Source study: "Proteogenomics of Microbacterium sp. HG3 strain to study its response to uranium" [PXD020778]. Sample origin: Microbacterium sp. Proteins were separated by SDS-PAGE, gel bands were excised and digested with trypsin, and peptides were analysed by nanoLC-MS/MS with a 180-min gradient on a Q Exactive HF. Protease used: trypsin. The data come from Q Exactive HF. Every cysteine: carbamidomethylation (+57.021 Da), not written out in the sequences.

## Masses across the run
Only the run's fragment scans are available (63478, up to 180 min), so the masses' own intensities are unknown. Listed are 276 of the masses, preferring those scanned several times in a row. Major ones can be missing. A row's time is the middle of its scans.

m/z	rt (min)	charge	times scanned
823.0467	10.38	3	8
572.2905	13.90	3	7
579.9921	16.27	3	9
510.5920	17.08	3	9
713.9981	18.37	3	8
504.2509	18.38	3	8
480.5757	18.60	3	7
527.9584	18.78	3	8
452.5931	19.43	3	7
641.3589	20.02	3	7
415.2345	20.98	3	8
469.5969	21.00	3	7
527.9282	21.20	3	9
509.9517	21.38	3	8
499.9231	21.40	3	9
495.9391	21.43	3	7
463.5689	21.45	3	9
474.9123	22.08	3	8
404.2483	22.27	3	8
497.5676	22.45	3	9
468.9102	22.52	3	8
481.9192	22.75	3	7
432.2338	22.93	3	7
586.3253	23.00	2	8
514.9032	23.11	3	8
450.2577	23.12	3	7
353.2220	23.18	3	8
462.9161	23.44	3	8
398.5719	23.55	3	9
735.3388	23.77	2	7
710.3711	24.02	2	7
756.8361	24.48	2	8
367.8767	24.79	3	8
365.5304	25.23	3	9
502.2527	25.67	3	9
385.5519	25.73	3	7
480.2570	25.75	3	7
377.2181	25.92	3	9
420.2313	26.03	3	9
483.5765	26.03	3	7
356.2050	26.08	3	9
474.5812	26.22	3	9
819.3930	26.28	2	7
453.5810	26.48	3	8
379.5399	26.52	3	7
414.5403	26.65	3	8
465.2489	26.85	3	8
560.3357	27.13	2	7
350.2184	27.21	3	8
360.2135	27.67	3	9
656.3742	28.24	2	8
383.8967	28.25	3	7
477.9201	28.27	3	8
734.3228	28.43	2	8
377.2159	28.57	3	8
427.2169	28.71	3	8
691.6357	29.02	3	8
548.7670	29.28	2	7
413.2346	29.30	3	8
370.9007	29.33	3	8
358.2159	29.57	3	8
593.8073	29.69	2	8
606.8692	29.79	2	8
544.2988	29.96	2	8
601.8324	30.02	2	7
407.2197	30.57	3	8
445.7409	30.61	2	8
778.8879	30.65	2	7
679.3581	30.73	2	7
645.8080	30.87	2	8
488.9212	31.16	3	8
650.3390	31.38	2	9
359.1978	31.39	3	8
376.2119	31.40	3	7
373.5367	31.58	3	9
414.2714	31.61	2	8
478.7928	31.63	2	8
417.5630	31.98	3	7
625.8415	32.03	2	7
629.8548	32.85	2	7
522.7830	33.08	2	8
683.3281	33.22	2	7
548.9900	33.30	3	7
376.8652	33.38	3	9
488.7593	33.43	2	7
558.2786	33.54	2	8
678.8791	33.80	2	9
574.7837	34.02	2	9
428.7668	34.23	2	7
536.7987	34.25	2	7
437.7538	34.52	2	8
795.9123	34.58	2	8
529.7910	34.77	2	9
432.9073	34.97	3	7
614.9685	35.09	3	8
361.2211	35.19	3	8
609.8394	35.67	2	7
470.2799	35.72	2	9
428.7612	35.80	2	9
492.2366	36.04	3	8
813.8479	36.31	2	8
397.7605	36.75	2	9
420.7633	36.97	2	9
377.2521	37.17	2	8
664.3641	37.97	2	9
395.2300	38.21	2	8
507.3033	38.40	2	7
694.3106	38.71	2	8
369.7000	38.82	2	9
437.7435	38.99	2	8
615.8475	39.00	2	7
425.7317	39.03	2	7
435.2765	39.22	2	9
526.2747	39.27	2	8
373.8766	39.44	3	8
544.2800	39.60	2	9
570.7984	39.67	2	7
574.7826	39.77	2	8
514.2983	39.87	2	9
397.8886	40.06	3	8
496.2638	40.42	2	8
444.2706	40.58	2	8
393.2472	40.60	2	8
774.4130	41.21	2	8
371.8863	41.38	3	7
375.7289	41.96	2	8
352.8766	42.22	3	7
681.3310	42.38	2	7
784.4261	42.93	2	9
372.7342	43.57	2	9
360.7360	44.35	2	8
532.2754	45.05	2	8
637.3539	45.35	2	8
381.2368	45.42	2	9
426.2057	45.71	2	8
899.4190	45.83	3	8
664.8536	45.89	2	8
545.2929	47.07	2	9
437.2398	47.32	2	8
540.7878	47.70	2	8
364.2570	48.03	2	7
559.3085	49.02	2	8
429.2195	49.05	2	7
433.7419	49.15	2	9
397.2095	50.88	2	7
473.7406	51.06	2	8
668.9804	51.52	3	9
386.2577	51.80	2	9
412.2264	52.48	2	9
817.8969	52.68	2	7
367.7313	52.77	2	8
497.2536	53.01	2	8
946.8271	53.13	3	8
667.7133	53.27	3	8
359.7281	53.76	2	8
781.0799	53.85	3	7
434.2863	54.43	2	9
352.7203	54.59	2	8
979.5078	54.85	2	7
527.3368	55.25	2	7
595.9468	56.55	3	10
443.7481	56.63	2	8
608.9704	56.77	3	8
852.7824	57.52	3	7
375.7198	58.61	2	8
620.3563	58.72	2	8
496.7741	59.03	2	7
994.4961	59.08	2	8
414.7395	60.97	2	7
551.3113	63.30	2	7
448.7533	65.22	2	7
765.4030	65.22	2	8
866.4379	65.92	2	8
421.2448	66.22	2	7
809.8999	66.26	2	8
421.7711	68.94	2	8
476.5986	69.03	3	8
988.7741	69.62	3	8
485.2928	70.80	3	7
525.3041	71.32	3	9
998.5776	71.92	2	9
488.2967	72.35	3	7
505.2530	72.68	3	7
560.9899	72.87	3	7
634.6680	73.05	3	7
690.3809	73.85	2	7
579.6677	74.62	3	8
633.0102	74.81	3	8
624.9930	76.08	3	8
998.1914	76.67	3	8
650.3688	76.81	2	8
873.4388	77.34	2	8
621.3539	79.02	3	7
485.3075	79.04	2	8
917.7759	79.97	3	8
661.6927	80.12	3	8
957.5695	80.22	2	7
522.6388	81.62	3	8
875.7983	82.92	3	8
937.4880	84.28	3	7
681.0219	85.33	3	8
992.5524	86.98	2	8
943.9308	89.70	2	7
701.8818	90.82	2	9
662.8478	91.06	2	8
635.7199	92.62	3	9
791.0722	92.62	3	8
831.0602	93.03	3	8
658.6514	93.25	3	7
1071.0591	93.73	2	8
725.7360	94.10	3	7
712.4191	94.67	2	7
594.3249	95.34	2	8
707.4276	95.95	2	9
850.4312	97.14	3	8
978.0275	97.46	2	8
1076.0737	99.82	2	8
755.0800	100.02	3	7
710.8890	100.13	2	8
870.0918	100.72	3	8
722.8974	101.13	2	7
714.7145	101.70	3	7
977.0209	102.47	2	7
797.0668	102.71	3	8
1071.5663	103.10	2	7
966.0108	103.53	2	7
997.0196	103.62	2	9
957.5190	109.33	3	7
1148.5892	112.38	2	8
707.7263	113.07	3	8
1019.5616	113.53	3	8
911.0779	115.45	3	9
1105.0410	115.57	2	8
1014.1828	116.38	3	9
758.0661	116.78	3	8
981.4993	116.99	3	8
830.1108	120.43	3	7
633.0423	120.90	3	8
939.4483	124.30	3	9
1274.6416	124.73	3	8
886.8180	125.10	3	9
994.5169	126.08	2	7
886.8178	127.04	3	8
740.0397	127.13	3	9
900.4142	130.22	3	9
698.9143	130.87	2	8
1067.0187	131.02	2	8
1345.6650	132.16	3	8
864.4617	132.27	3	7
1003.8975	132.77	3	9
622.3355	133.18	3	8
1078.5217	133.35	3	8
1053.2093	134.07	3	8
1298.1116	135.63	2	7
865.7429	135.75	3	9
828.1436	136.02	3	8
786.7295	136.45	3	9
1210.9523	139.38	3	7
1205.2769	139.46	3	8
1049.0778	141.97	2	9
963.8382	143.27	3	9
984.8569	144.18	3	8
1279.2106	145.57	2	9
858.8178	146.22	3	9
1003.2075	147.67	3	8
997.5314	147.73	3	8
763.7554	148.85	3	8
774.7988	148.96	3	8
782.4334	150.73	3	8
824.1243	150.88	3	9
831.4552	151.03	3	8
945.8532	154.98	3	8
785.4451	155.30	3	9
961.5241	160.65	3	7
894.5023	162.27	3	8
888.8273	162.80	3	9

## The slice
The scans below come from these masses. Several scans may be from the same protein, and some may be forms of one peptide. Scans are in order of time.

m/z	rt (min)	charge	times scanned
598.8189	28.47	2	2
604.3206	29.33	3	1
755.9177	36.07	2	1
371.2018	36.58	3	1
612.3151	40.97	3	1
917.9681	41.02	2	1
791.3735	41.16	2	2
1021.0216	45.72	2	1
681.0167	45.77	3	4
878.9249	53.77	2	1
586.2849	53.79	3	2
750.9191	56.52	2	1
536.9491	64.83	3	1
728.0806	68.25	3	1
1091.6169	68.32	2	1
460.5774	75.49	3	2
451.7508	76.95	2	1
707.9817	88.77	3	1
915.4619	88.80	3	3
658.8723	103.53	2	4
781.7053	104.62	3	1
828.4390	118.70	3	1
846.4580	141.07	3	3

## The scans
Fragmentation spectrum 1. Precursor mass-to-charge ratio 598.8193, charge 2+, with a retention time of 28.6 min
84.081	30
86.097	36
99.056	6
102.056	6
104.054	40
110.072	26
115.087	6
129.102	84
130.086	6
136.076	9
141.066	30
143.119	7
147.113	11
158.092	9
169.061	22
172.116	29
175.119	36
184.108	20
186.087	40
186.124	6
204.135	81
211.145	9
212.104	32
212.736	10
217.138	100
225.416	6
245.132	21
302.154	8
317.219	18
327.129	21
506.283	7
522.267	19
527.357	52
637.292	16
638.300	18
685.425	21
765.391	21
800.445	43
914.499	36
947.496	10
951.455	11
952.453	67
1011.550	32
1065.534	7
Annotated peaks: y1-H2O (129.102); y2 (204.135); y5 (527.357); y8 (800.445); b2 (186.087); y9 (914.499); imm(L/I) (86.097); y10 (1011.550); imm(K-NH3) (84.081); b2-NH3 (169.061); y7 (685.425); int PND (327.129); y3 (317.219); y1 (147.113); a2 (158.092); y10^2 (506.283); y1-NH3 (130.086); y2-H2O (186.124)
Assignment: ANPNDGTPLIGK (confident, 99%)
Source protein: a variant or close relative of Transglycosylase domain-containing protein (PWF71_13060, A0AAJ5V9S9, Microbacterium maritypicum)
Further peaks fit a co-eluting peptide: MLGEKDFAER (2+, m/z 598.29): y1 (175.119); b2 (245.132); b3 (302.154); y4 (522.267); y5 (637.292); y6 (765.391); y8 (951.455)

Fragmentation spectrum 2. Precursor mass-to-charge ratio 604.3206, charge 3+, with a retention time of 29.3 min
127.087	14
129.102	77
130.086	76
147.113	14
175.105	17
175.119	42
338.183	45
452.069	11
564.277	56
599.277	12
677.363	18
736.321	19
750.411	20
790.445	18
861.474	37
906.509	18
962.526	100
Annotated peaks: y8 (962.526); y4 (564.277); y2 (338.183); y1 (175.119); y7 (861.474); b6 (736.321); y5 (677.363); y6 (790.445); b5 (599.277)
Assignment: RAM(ox)HSHITALLPEYR (confident, 99%)
Source protein: N-acetyltransferase domain-containing protein (MLI01_30640, A0A4Y4BBH0, Microbacterium maritypicum)

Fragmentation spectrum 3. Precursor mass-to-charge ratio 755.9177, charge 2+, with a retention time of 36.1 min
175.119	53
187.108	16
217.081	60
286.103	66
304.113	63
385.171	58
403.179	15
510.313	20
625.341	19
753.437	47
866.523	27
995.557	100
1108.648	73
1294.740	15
Annotated peaks: y8 (995.557); y9 (1108.648); b3-H2O (286.103); b3 (304.113); b2 (217.081); b4-H2O (385.171); y1 (175.119); y6 (753.437); y7 (866.523); y4 (510.313); y5 (625.341); int SV (187.108); y11 (1294.740); b4 (403.179)
Assignment: SESVIELKDVHVR (confident, 99%)
Source protein: ABC transporter ATP-binding protein (MLI01_02770, A0A4Y4B3W7, Microbacterium maritypicum)

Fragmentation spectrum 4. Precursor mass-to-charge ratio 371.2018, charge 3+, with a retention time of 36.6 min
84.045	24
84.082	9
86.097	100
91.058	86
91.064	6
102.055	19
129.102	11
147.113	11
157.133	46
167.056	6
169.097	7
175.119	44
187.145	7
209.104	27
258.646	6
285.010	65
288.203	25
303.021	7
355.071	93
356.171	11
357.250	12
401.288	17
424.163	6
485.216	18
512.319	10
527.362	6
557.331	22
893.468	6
Annotated peaks: imm(L/I) (86.097); y1 (175.119); b2 (209.104); y2 (288.203); imm(E-H2O) (84.045); imm(E) (102.055); b4 (485.216); y3 (401.288); b3 (356.171); y4-H2O (512.319)
Assignment: AHFEPELIR (confident, 99%)
Source protein: ATPase (F6W70_10945, A0AAD3ZXE1, Microbacterium maritypicum)

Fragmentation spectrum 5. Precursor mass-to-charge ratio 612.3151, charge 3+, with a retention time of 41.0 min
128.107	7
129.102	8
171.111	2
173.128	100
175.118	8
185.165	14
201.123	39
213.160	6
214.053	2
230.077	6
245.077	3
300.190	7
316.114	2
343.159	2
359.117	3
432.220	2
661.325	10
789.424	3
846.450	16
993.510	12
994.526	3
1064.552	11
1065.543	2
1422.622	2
Annotated peaks: a2 (173.128); b2 (201.123); y7 (846.450); int IV-CO (185.165); y8 (993.510); y9 (1064.552); y5 (661.325); y1 (175.118); b3 (300.190); int ND (230.077); int IV (213.160); int NDE (359.117); y6 (789.424); int DE (245.077); y3 (432.220); int LND (343.159); int DEA (316.114)
Assignment: SIVLNDEAFGKTQQER (confident, 99%)
Source protein: Transglycosylase domain-containing protein (PWF71_13060, A0AAJ5V9S9, Microbacterium maritypicum)

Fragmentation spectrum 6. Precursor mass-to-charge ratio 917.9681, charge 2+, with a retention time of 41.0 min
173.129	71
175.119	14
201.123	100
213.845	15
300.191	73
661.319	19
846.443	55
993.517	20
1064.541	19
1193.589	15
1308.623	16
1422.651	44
The same neutral mass as scan 5, at another charge and at about the same time. Shared peaks include that scan's b2, b3, y1, y5, y7, y8 and y9.
Annotated peaks: b2 (201.123); b3 (300.191); a2 (173.129); y7 (846.443); y12 (1422.651); y8 (993.517); y9 (1064.541); y5 (661.319); y11 (1308.623); y10 (1193.589); y1 (175.119)
Assignment: SIVLNDEAFGKTQQER (confident, 99%)
Source protein: Transglycosylase domain-containing protein (PWF71_13060, A0AAJ5V9S9, Microbacterium maritypicum)

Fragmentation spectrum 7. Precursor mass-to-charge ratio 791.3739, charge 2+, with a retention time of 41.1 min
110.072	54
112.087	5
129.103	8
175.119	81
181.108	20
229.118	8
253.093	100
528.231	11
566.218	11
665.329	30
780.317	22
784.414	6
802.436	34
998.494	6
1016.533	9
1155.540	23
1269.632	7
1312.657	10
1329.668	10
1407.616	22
Annotated peaks: b2 (253.093); y1 (175.119); imm(H) (110.072); y6 (802.436); y11^2 (665.329); b7 (780.317); b12 (1407.616); int PTDVD (528.231); b5 (566.218); y11 (1329.668); y8 (1016.533); y6-H2O (784.414); imm(R-NH3) (112.087)
Assignment: HDPTDVDWLGRDR (probable, 90%)

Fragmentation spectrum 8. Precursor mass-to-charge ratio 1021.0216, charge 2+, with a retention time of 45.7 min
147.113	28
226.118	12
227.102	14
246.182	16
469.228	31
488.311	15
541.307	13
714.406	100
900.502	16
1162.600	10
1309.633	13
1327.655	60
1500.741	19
Annotated peaks: y6 (714.406); b12 (1327.655); int PELE (469.228); y1 (147.113); y13 (1500.741); y2 (246.182); y8 (900.502); y4 (488.311); int PE (227.102); b5 (541.307); b12-H2O (1309.633); b2-NH3 (226.118); y10 (1162.600)
Assignment: NKNAISNHFDSVPELEVK (probable, 90%)

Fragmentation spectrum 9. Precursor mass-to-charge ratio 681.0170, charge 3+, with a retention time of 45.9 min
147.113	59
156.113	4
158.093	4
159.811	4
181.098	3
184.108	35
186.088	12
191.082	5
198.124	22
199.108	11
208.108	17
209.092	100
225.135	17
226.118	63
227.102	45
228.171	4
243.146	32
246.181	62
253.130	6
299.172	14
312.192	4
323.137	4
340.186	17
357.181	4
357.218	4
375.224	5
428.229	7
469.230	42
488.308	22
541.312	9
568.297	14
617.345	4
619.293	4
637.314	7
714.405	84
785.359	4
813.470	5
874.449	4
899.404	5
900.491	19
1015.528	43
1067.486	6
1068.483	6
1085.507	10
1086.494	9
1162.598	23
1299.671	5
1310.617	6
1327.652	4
Same neutral mass as scan 8, at another charge and at about the same time. Shared peaks include scan 8's b5, b12, y1, y2, y4, y6, y8 and y10.
Annotated peaks: int PE-H2O (209.092); y6 (714.405); b2-NH3 (226.118); y2 (246.181); y1 (147.113); int PE (227.102); y9 (1015.528); int PELE (469.230); b2 (243.146); y10 (1162.598); y4 (488.308); y8 (900.491); b2-H2O (225.135); int PEL (340.186); int NAI (299.172); int PELEV (568.297); int NA (186.088); int PE-CO (199.108); b5 (541.312); b4 (428.229); b12-NH3 (1310.617); y11 (1299.671); y3 (375.224); y7 (813.470); y3-H2O (357.218); y2-H2O (228.171); int NA-CO (158.093); b12 (1327.652); b3 (357.181); y5 (617.345)
Assignment: NKNAISNHFDSVPELEVK (confident, 99%)

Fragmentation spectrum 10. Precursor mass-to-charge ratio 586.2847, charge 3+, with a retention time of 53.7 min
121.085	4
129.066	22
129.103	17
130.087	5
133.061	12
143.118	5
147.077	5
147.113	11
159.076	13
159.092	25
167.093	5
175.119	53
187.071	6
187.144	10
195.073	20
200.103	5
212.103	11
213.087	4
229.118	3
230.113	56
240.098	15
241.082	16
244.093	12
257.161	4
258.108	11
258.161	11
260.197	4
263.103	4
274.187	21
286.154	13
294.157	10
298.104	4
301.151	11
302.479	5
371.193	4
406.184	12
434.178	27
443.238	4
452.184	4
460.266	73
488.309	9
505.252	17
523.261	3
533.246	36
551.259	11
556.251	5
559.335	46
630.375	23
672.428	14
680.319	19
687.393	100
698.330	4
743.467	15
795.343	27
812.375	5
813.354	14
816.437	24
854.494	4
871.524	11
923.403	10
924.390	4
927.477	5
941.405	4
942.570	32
Annotated peaks: y6 (687.393); y3 (460.266); a2 (230.113); y1 (175.119); y4 (559.335); b5-H2O (533.246); b7-H2O (795.343); b4-H2O (434.178); imm(W) (159.092); y7 (816.437); y5 (630.375); int GA (129.066); y2 (274.187); b6-H2O (680.319); b2-NH3 (241.082); b2-H2O (240.098); b7 (813.354); int VW (286.154); int EG-CO (159.076); int DQ (244.093); int VW-CO (258.161); b5 (551.259); b2 (258.108); int GHV (294.157); b8-H2O (923.403); int EG (187.071); y8-NH3 (927.477); b8-NH3 (924.390); int FD (263.103); b6 (698.330); y3-NH3 (443.238); y2-NH3 (257.161); b4 (452.184); b8 (941.405); b3-NH3 (298.104); a5 (523.261)
Assignment: EQGHVFDQEGAVWVR (confident, 99%)
Further peaks fit a co-eluting peptide: TQAQAAIDLIK (2+, m/z 586.34): y1 (147.113); y2 (260.197); b3 (301.151); y4 (488.309); y6 (672.428); y7 (743.467); y8 (871.524)

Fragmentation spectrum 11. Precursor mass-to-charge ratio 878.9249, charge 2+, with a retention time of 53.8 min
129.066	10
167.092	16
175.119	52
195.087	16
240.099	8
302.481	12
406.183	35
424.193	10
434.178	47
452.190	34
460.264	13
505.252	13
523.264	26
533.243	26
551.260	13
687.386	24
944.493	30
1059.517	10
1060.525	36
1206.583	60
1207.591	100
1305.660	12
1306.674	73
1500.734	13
The same neutral mass as scan 10, at another charge and at about the same time. Recurring here: that scan's b4, b5, y1, y3 and y6.
Annotated peaks: y10 (1206.583); y1 (175.119); b4-H2O (434.178); b4 (452.190); y8 (944.493); a5 (523.264); b5-H2O (533.243); y6 (687.386); int GH-CO (167.092); int GH (195.087); y3 (460.264); b5 (551.260); y11 (1305.660); a4 (424.193); y9 (1059.517); int GA (129.066); b2-H2O (240.099)
Assignment: EQGHVFDQEGAVWVR (confident, 99%)

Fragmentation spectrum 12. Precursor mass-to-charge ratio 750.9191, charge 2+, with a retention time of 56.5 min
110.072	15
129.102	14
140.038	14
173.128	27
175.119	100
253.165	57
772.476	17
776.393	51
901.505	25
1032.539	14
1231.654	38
Annotated peaks: y1 (175.119); b2-NH3 (253.165); y12 (1231.654); y9 (901.505); y8 (772.476); y10 (1032.539)
Assignment: LRAQMEGLLGSGLR (probable, 90%)
Source protein: N-acetyltransferase domain-containing protein (MLI01_30640, A0A4Y4BBH0, Microbacterium maritypicum)

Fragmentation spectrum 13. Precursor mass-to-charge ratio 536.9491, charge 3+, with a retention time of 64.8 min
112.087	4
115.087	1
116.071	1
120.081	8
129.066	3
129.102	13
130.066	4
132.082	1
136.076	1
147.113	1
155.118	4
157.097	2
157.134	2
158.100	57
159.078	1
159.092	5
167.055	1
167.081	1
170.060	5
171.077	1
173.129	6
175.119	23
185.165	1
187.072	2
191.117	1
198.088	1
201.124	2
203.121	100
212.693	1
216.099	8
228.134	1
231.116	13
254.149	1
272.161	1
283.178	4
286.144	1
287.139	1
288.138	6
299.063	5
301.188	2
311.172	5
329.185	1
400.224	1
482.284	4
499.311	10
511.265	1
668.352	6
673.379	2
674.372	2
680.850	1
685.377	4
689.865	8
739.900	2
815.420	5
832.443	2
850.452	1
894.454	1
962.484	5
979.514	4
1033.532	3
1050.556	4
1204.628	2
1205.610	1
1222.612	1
Annotated peaks: a2 (203.121); y1 (175.119); b2 (231.116); int VG-CO (129.102); y4 (499.311); y13^2 (689.865); imm(F) (120.081); int GAS (216.099); b3 (288.138); int SI-CO (173.129); y6-NH3 (668.352); y7-NH3 (815.420); y8-NH3 (962.484); y4-NH3 (482.284); y9 (1050.556); y6 (685.377); y8 (979.514); imm(R-NH3) (112.087); y9-NH3 (1033.532); int GA (129.066); int SI (201.124); int GE (187.072); y7 (832.443); int VG (157.097); int ASI-H2O (254.149); int AS (159.078); int VGA (228.134); int ASI (272.161); int GASI (329.185); int GAS-H2O (198.088)
Assignment: MVGASIAFFGEPARR (confident, 99%)
Source protein: N-acetyltransferase domain-containing protein (MLI01_30640, A0A4Y4BBH0, Microbacterium maritypicum)

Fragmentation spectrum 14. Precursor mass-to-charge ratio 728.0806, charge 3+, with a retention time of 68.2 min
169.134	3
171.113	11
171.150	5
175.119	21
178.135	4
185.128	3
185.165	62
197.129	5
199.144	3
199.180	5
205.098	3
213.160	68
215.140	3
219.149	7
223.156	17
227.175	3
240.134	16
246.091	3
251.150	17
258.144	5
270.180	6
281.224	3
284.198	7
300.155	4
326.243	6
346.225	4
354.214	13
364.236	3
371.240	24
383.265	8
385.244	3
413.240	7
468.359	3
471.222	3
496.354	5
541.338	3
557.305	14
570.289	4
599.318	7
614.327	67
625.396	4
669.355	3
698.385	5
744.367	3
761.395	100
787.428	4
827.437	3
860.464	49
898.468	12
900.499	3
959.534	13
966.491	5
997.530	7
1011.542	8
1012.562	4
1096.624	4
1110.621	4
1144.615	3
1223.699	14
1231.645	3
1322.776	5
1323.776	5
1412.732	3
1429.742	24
Annotated peaks: y7 (761.395); b2 (213.160); y6 (614.327); a2 (185.165); y8 (860.464); y3 (371.240); y14 (1429.742); y1 (175.119); int EK-H2O (240.134); y5 (557.305); b12 (1223.699); y9 (959.534); y3-NH3 (354.214); int IG (171.113); b4 (383.265); int IGLE (413.240); int LIG (284.198); b3 (326.243); int LI-CO (199.180); b13 M+1 (1323.776); int VV-CO (171.150); int EK (258.144); b13 (1322.776); int PV (197.129); b5 (496.354); int GLE (300.155); int PTSGQV (570.289); b6 (625.396); y17^2 (900.499); int PV-CO (169.134); int PTSGQ (471.222); y7-NH3 (744.367); y12 (1231.645); int VV (199.144); int LI (227.175); y14-NH3 (1412.732); int FG (205.098); y11 (1144.615)
Assignment: VLIGLEKPTSGQVVFGGEPVR (confident, 99%)
Source protein: ABC transporter ATP-binding protein (MLI01_02770, A0A4Y4B3W7, Microbacterium maritypicum)

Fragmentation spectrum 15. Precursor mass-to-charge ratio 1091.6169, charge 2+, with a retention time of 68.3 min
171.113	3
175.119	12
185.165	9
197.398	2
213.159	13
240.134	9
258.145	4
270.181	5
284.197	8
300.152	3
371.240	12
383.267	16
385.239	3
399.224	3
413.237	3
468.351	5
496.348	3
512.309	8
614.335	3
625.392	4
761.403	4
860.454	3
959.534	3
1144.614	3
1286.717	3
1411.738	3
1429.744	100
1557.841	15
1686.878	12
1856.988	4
Same neutral mass as scan 14, in a different charge state and at about the same time. Recurring here: scan 14's y1, y3, y6, y7, y8, y9, y11 and y14.
Annotated peaks: y14 (1429.744); b4 (383.267); y15 (1557.841); b2 (213.159); y16 (1686.878); y3 (371.240); y1 (175.119); int EK-H2O (240.134); a2 (185.165); int LIG (284.197); a5 (468.351); y18 (1856.988); y7 (761.403); int EK (258.145); b6 (625.392); y11 (1144.614); b5 (496.348); int IG (171.113); y8 (860.454); y6 (614.335); y9 (959.534); y14-H2O (1411.738); int IGLE (413.237)
Assignment: VLIGLEKPTSGQVVFGGEPVR (confident, 99%)
Source protein: ABC transporter ATP-binding protein (MLI01_02770, A0A4Y4B3W7, Microbacterium maritypicum)

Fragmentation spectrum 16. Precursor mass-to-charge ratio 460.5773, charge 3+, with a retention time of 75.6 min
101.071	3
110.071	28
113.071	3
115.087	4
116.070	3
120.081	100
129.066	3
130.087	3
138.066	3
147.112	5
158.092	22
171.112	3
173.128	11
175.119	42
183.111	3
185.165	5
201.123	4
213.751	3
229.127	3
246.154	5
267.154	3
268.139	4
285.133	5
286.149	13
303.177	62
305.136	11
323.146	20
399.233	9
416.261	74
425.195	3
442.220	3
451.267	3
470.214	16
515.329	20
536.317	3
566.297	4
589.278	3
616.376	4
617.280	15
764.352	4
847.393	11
Annotated peaks: imm(F) (120.081); y4 (416.261); y3 (303.177); y1 (175.119); imm(H) (110.071); a2 (158.092); b3 (323.146); y5 (515.329); b4 (470.214); b5 (617.280); y3-NH3 (286.149); b3-H2O (305.136); int TV-CO (173.128); b7-H2O (847.393); y4-NH3 (399.233); y2 (246.154); int HF (285.133); y6 (616.376); b6 (764.352); int TV (201.123); int GA (129.066); int LG (171.112); y2-NH3 (229.127); a4 (442.220); int TV-H2O (183.111); int GA-CO (101.071)
Assignment: NAHFFFTVLGAR (confident, 99%)
Source protein: N-acetyltransferase domain-containing protein (MLI01_30640, A0A4Y4BBH0, Microbacterium maritypicum)

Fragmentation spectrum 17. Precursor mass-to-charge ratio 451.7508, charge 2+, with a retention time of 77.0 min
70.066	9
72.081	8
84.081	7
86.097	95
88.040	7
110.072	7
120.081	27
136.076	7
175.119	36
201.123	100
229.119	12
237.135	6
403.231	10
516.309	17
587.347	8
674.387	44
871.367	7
Annotated peaks: a2 (201.123); imm(L/I) (86.097); y6 (674.387); y1 (175.119); y4 (516.309); b2 (229.119); y3 (403.231); y5 (587.347); a1 (88.040)
Assignment: DLSALLDR (likely, 75%); else DISAILDR (unlikely, 15%); else DITGLDLR (unlikely, 5%)
Source protein: Heavy metal translocating P-type ATPase (NMQ05_10950, A0ACD4B2K4, Microbacterium maritypicum)

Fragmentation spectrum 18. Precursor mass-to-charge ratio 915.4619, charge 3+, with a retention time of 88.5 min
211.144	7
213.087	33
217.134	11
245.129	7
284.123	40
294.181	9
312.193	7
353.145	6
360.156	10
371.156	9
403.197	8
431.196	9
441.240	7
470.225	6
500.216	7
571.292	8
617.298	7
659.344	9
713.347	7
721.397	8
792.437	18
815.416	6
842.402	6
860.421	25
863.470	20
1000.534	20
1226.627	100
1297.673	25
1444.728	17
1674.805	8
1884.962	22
Annotated peaks: y11 (1226.627); int PDA (284.123); int PD (213.087); y12 (1297.673); b9 (860.421); y17 (1884.962); y8 (863.470); y9 (1000.534); y7 (792.437); y13 (1444.728); a2 (217.134); b3 (360.156); int PITEFA (659.344); int PIT-H2O (294.181); b4 (431.196); int PDAS (371.156); y15 (1674.805); a4 (403.197); y6 (721.397); b2 (245.129); b6 (617.298); int PI (211.144); b5-H2O (500.216); int PIT (312.193); int PDASV (470.225); b9-H2O (842.402)
Assignment: FPDASVSGVPITEFAPEHAAAQAYLR (confident, 99%)
Source protein: Chromosome partitioning ATPase (MLI01_30810, A0A4Y4B9E9, Microbacterium maritypicum)

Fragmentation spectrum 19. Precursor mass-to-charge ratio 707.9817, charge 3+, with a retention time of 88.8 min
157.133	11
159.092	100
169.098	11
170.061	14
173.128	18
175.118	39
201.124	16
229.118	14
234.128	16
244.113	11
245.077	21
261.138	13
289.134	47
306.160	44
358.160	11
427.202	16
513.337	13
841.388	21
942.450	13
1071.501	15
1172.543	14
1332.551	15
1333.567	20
Annotated peaks: imm(W) (159.092); a2 (306.160); y1 (175.118); y6 (841.388); int DE (245.077); y3 (427.202); int LD-CO (201.124); y8 (1071.501); y10 (1332.551); int LD (229.118); y9 (1172.543); y7 (942.450); int LDE (358.160)
Assignment: WFLDEVCTETWEVHDR (probable, 90%)

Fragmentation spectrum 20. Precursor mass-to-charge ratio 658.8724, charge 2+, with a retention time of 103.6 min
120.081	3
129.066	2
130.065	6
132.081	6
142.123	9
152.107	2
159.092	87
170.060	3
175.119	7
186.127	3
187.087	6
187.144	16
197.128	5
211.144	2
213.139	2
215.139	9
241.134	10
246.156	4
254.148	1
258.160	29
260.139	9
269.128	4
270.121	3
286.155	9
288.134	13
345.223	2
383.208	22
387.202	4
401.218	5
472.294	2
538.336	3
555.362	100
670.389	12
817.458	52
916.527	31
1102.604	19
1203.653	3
Annotated peaks: y5 (555.362); imm(W) (159.092); y7 (817.458); y8 (916.527); int WV-CO (258.160); b3-H2O (383.208); y9 (1102.604); a2 (187.144); int TW (288.134); y6 (670.389); int WV (286.155); b2 (215.139); int TW-CO (260.139); y1 (175.119); b3 (401.218); b2-H2O (197.128); int TWV (387.202); y2 (246.156); y10 (1203.653); imm(F) (120.081); y5-NH3 (538.336); int PL (211.144); y3 (345.223)
Assignment: ITWVFDPLVAR (confident, 99%)
Source protein: N-acetyltransferase domain-containing protein (MLI01_30640, A0A4Y4BBH0, Microbacterium maritypicum)

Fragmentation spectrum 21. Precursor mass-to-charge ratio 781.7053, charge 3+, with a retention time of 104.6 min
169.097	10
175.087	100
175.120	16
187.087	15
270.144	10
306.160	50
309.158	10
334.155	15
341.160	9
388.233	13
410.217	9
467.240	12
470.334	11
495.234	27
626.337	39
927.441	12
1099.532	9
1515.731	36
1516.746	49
Annotated peaks: a2 (306.160); y14 M+1 (1516.746); y6 (626.337); y14 (1515.731); y1 (175.120); b2 (334.155); y4 (388.233); y8 (927.441); int GPPG (309.158); int PAT (270.144); int PA (169.097); y10 (1099.532); int WGP (341.160)
Assignment: FWGPPGWPATFTAWDHTVGGR (probable, 90%)
Source protein: ATPase (F6W70_10945, A0AAD3ZXE1, Microbacterium maritypicum)

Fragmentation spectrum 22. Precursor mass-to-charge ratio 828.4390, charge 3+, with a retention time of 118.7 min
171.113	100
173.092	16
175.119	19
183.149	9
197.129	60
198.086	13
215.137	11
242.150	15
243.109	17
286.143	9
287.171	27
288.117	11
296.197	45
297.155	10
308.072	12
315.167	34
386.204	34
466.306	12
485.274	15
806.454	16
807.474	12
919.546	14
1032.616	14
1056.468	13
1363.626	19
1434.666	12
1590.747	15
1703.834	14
Annotated peaks: b2 (171.113); int VP (197.129); int VPV (296.197); int VASG (315.167); b5 (386.204); y13 (1363.626); y2 (243.109); b3 (242.150); b6 (485.274); y16 (1590.747); y17 (1703.834); y10 (1056.468); y14 (1434.666); int PVVLG (466.306)
Assignment: AVASGVPVVLGVAGHILDQVEGGDHS (probable, 90%)

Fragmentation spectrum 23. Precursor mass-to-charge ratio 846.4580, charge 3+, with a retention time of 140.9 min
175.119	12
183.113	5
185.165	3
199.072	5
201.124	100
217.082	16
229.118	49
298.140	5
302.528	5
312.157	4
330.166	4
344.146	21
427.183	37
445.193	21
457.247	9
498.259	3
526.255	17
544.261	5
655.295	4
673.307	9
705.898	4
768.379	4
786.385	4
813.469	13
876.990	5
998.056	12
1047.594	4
Annotated peaks: a2 (201.124); b2 (229.118); b4-H2O (427.183); b4 (445.193); b3 (344.146); b5-H2O (526.255); int DT (217.082); y7 (813.469); y1 (175.119); y4 (457.247); b6 (673.307); int DT-H2O (199.072); b5 (544.261); int LDT (330.166); b6-H2O (655.295); y13^2 (705.898); b7-H2O (768.379); b7 (786.385); int LDT-H2O (312.157)
Assignment: DLDTVELILDAQGLLDSIRGPQR (probable, 90%)
Source protein: N-acetyltransferase domain-containing protein (MLI01_30640, A0A4Y4BBH0, Microbacterium maritypicum)

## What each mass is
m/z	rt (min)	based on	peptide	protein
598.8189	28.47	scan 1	ANPNDGTPLIGK	a variant or close relative of Transglycosylase domain-containing protein (A0AAJ5V9S9)
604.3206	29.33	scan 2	RAM(ox)HSHITALLPEYR	N-acetyltransferase domain-containing protein (A0A4Y4BBH0)
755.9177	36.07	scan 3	SESVIELKDVHVR	ABC transporter ATP-binding protein (A0A4Y4B3W7)
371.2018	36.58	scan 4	AHFEPELIR	ATPase (A0AAD3ZXE1)
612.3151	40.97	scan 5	SIVLNDEAFGKTQQER	Transglycosylase domain-containing protein (A0AAJ5V9S9)
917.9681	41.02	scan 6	SIVLNDEAFGKTQQER	Transglycosylase domain-containing protein (A0AAJ5V9S9)
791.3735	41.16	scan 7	HDPTDVDWLGRDR	-
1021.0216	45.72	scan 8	NKNAISNHFDSVPELEVK	-
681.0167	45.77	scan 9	NKNAISNHFDSVPELEVK	-
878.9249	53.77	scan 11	EQGHVFDQEGAVWVR	-
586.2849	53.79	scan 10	EQGHVFDQEGAVWVR	-
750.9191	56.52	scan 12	LRAQMEGLLGSGLR	N-acetyltransferase domain-containing protein (A0A4Y4BBH0)
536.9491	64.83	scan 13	MVGASIAFFGEPARR	N-acetyltransferase domain-containing protein (A0A4Y4BBH0)
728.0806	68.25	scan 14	VLIGLEKPTSGQVVFGGEPVR	ABC transporter ATP-binding protein (A0A4Y4B3W7)
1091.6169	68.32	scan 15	VLIGLEKPTSGQVVFGGEPVR	ABC transporter ATP-binding protein (A0A4Y4B3W7)
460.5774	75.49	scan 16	NAHFFFTVLGAR	N-acetyltransferase domain-containing protein (A0A4Y4BBH0)
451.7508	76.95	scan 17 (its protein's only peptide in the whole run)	DLSALLDR (I or L uncertain)	Heavy metal translocating P-type ATPase (A0ACD4B2K4) (rests on one peptide)
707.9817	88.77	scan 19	WFLDEVCTETWEVHDR	-
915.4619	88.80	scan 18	FPDASVSGVPITEFAPEHAAAQAYLR	Chromosome partitioning ATPase (A0A4Y4B9E9)
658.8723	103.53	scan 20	ITWVFDPLVAR	N-acetyltransferase domain-containing protein (A0A4Y4BBH0)
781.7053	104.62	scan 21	FWGPPGWPATFTAWDHTVGGR	ATPase (A0AAD3ZXE1)
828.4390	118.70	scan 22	AVASGVPVVLGVAGHILDQVEGGDHS	-
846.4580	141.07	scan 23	DLDTVELILDAQGLLDSIRGPQR	N-acetyltransferase domain-containing protein (A0A4Y4BBH0)

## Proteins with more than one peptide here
- Scans 1, 5 and 6: 2 peptides of Transglycosylase domain-containing protein (PWF71_13060, A0AAJ5V9S9, Microbacterium maritypicum) or of its close relatives.
- Scans 2, 12, 13, 16, 20 and 23: 6 peptides of N-acetyltransferase domain-containing protein (MLI01_30640, A0A4Y4BBH0, Microbacterium maritypicum). These scans cover residues 24-46, 76-104, 128-150 and 220-233 of its 247 residues.
- Scans 3, 14 and 15: 2 peptides of ABC transporter ATP-binding protein (MLI01_02770, A0A4Y4B3W7, Microbacterium maritypicum). These scans cover residues 2-14 and 60-80 of its 266 residues.
- Scans 4 and 21: 2 peptides of ATPase (F6W70_10945, A0AAD3ZXE1, Microbacterium maritypicum). These scans cover residues 41-61 and 197-205 of its 325 residues.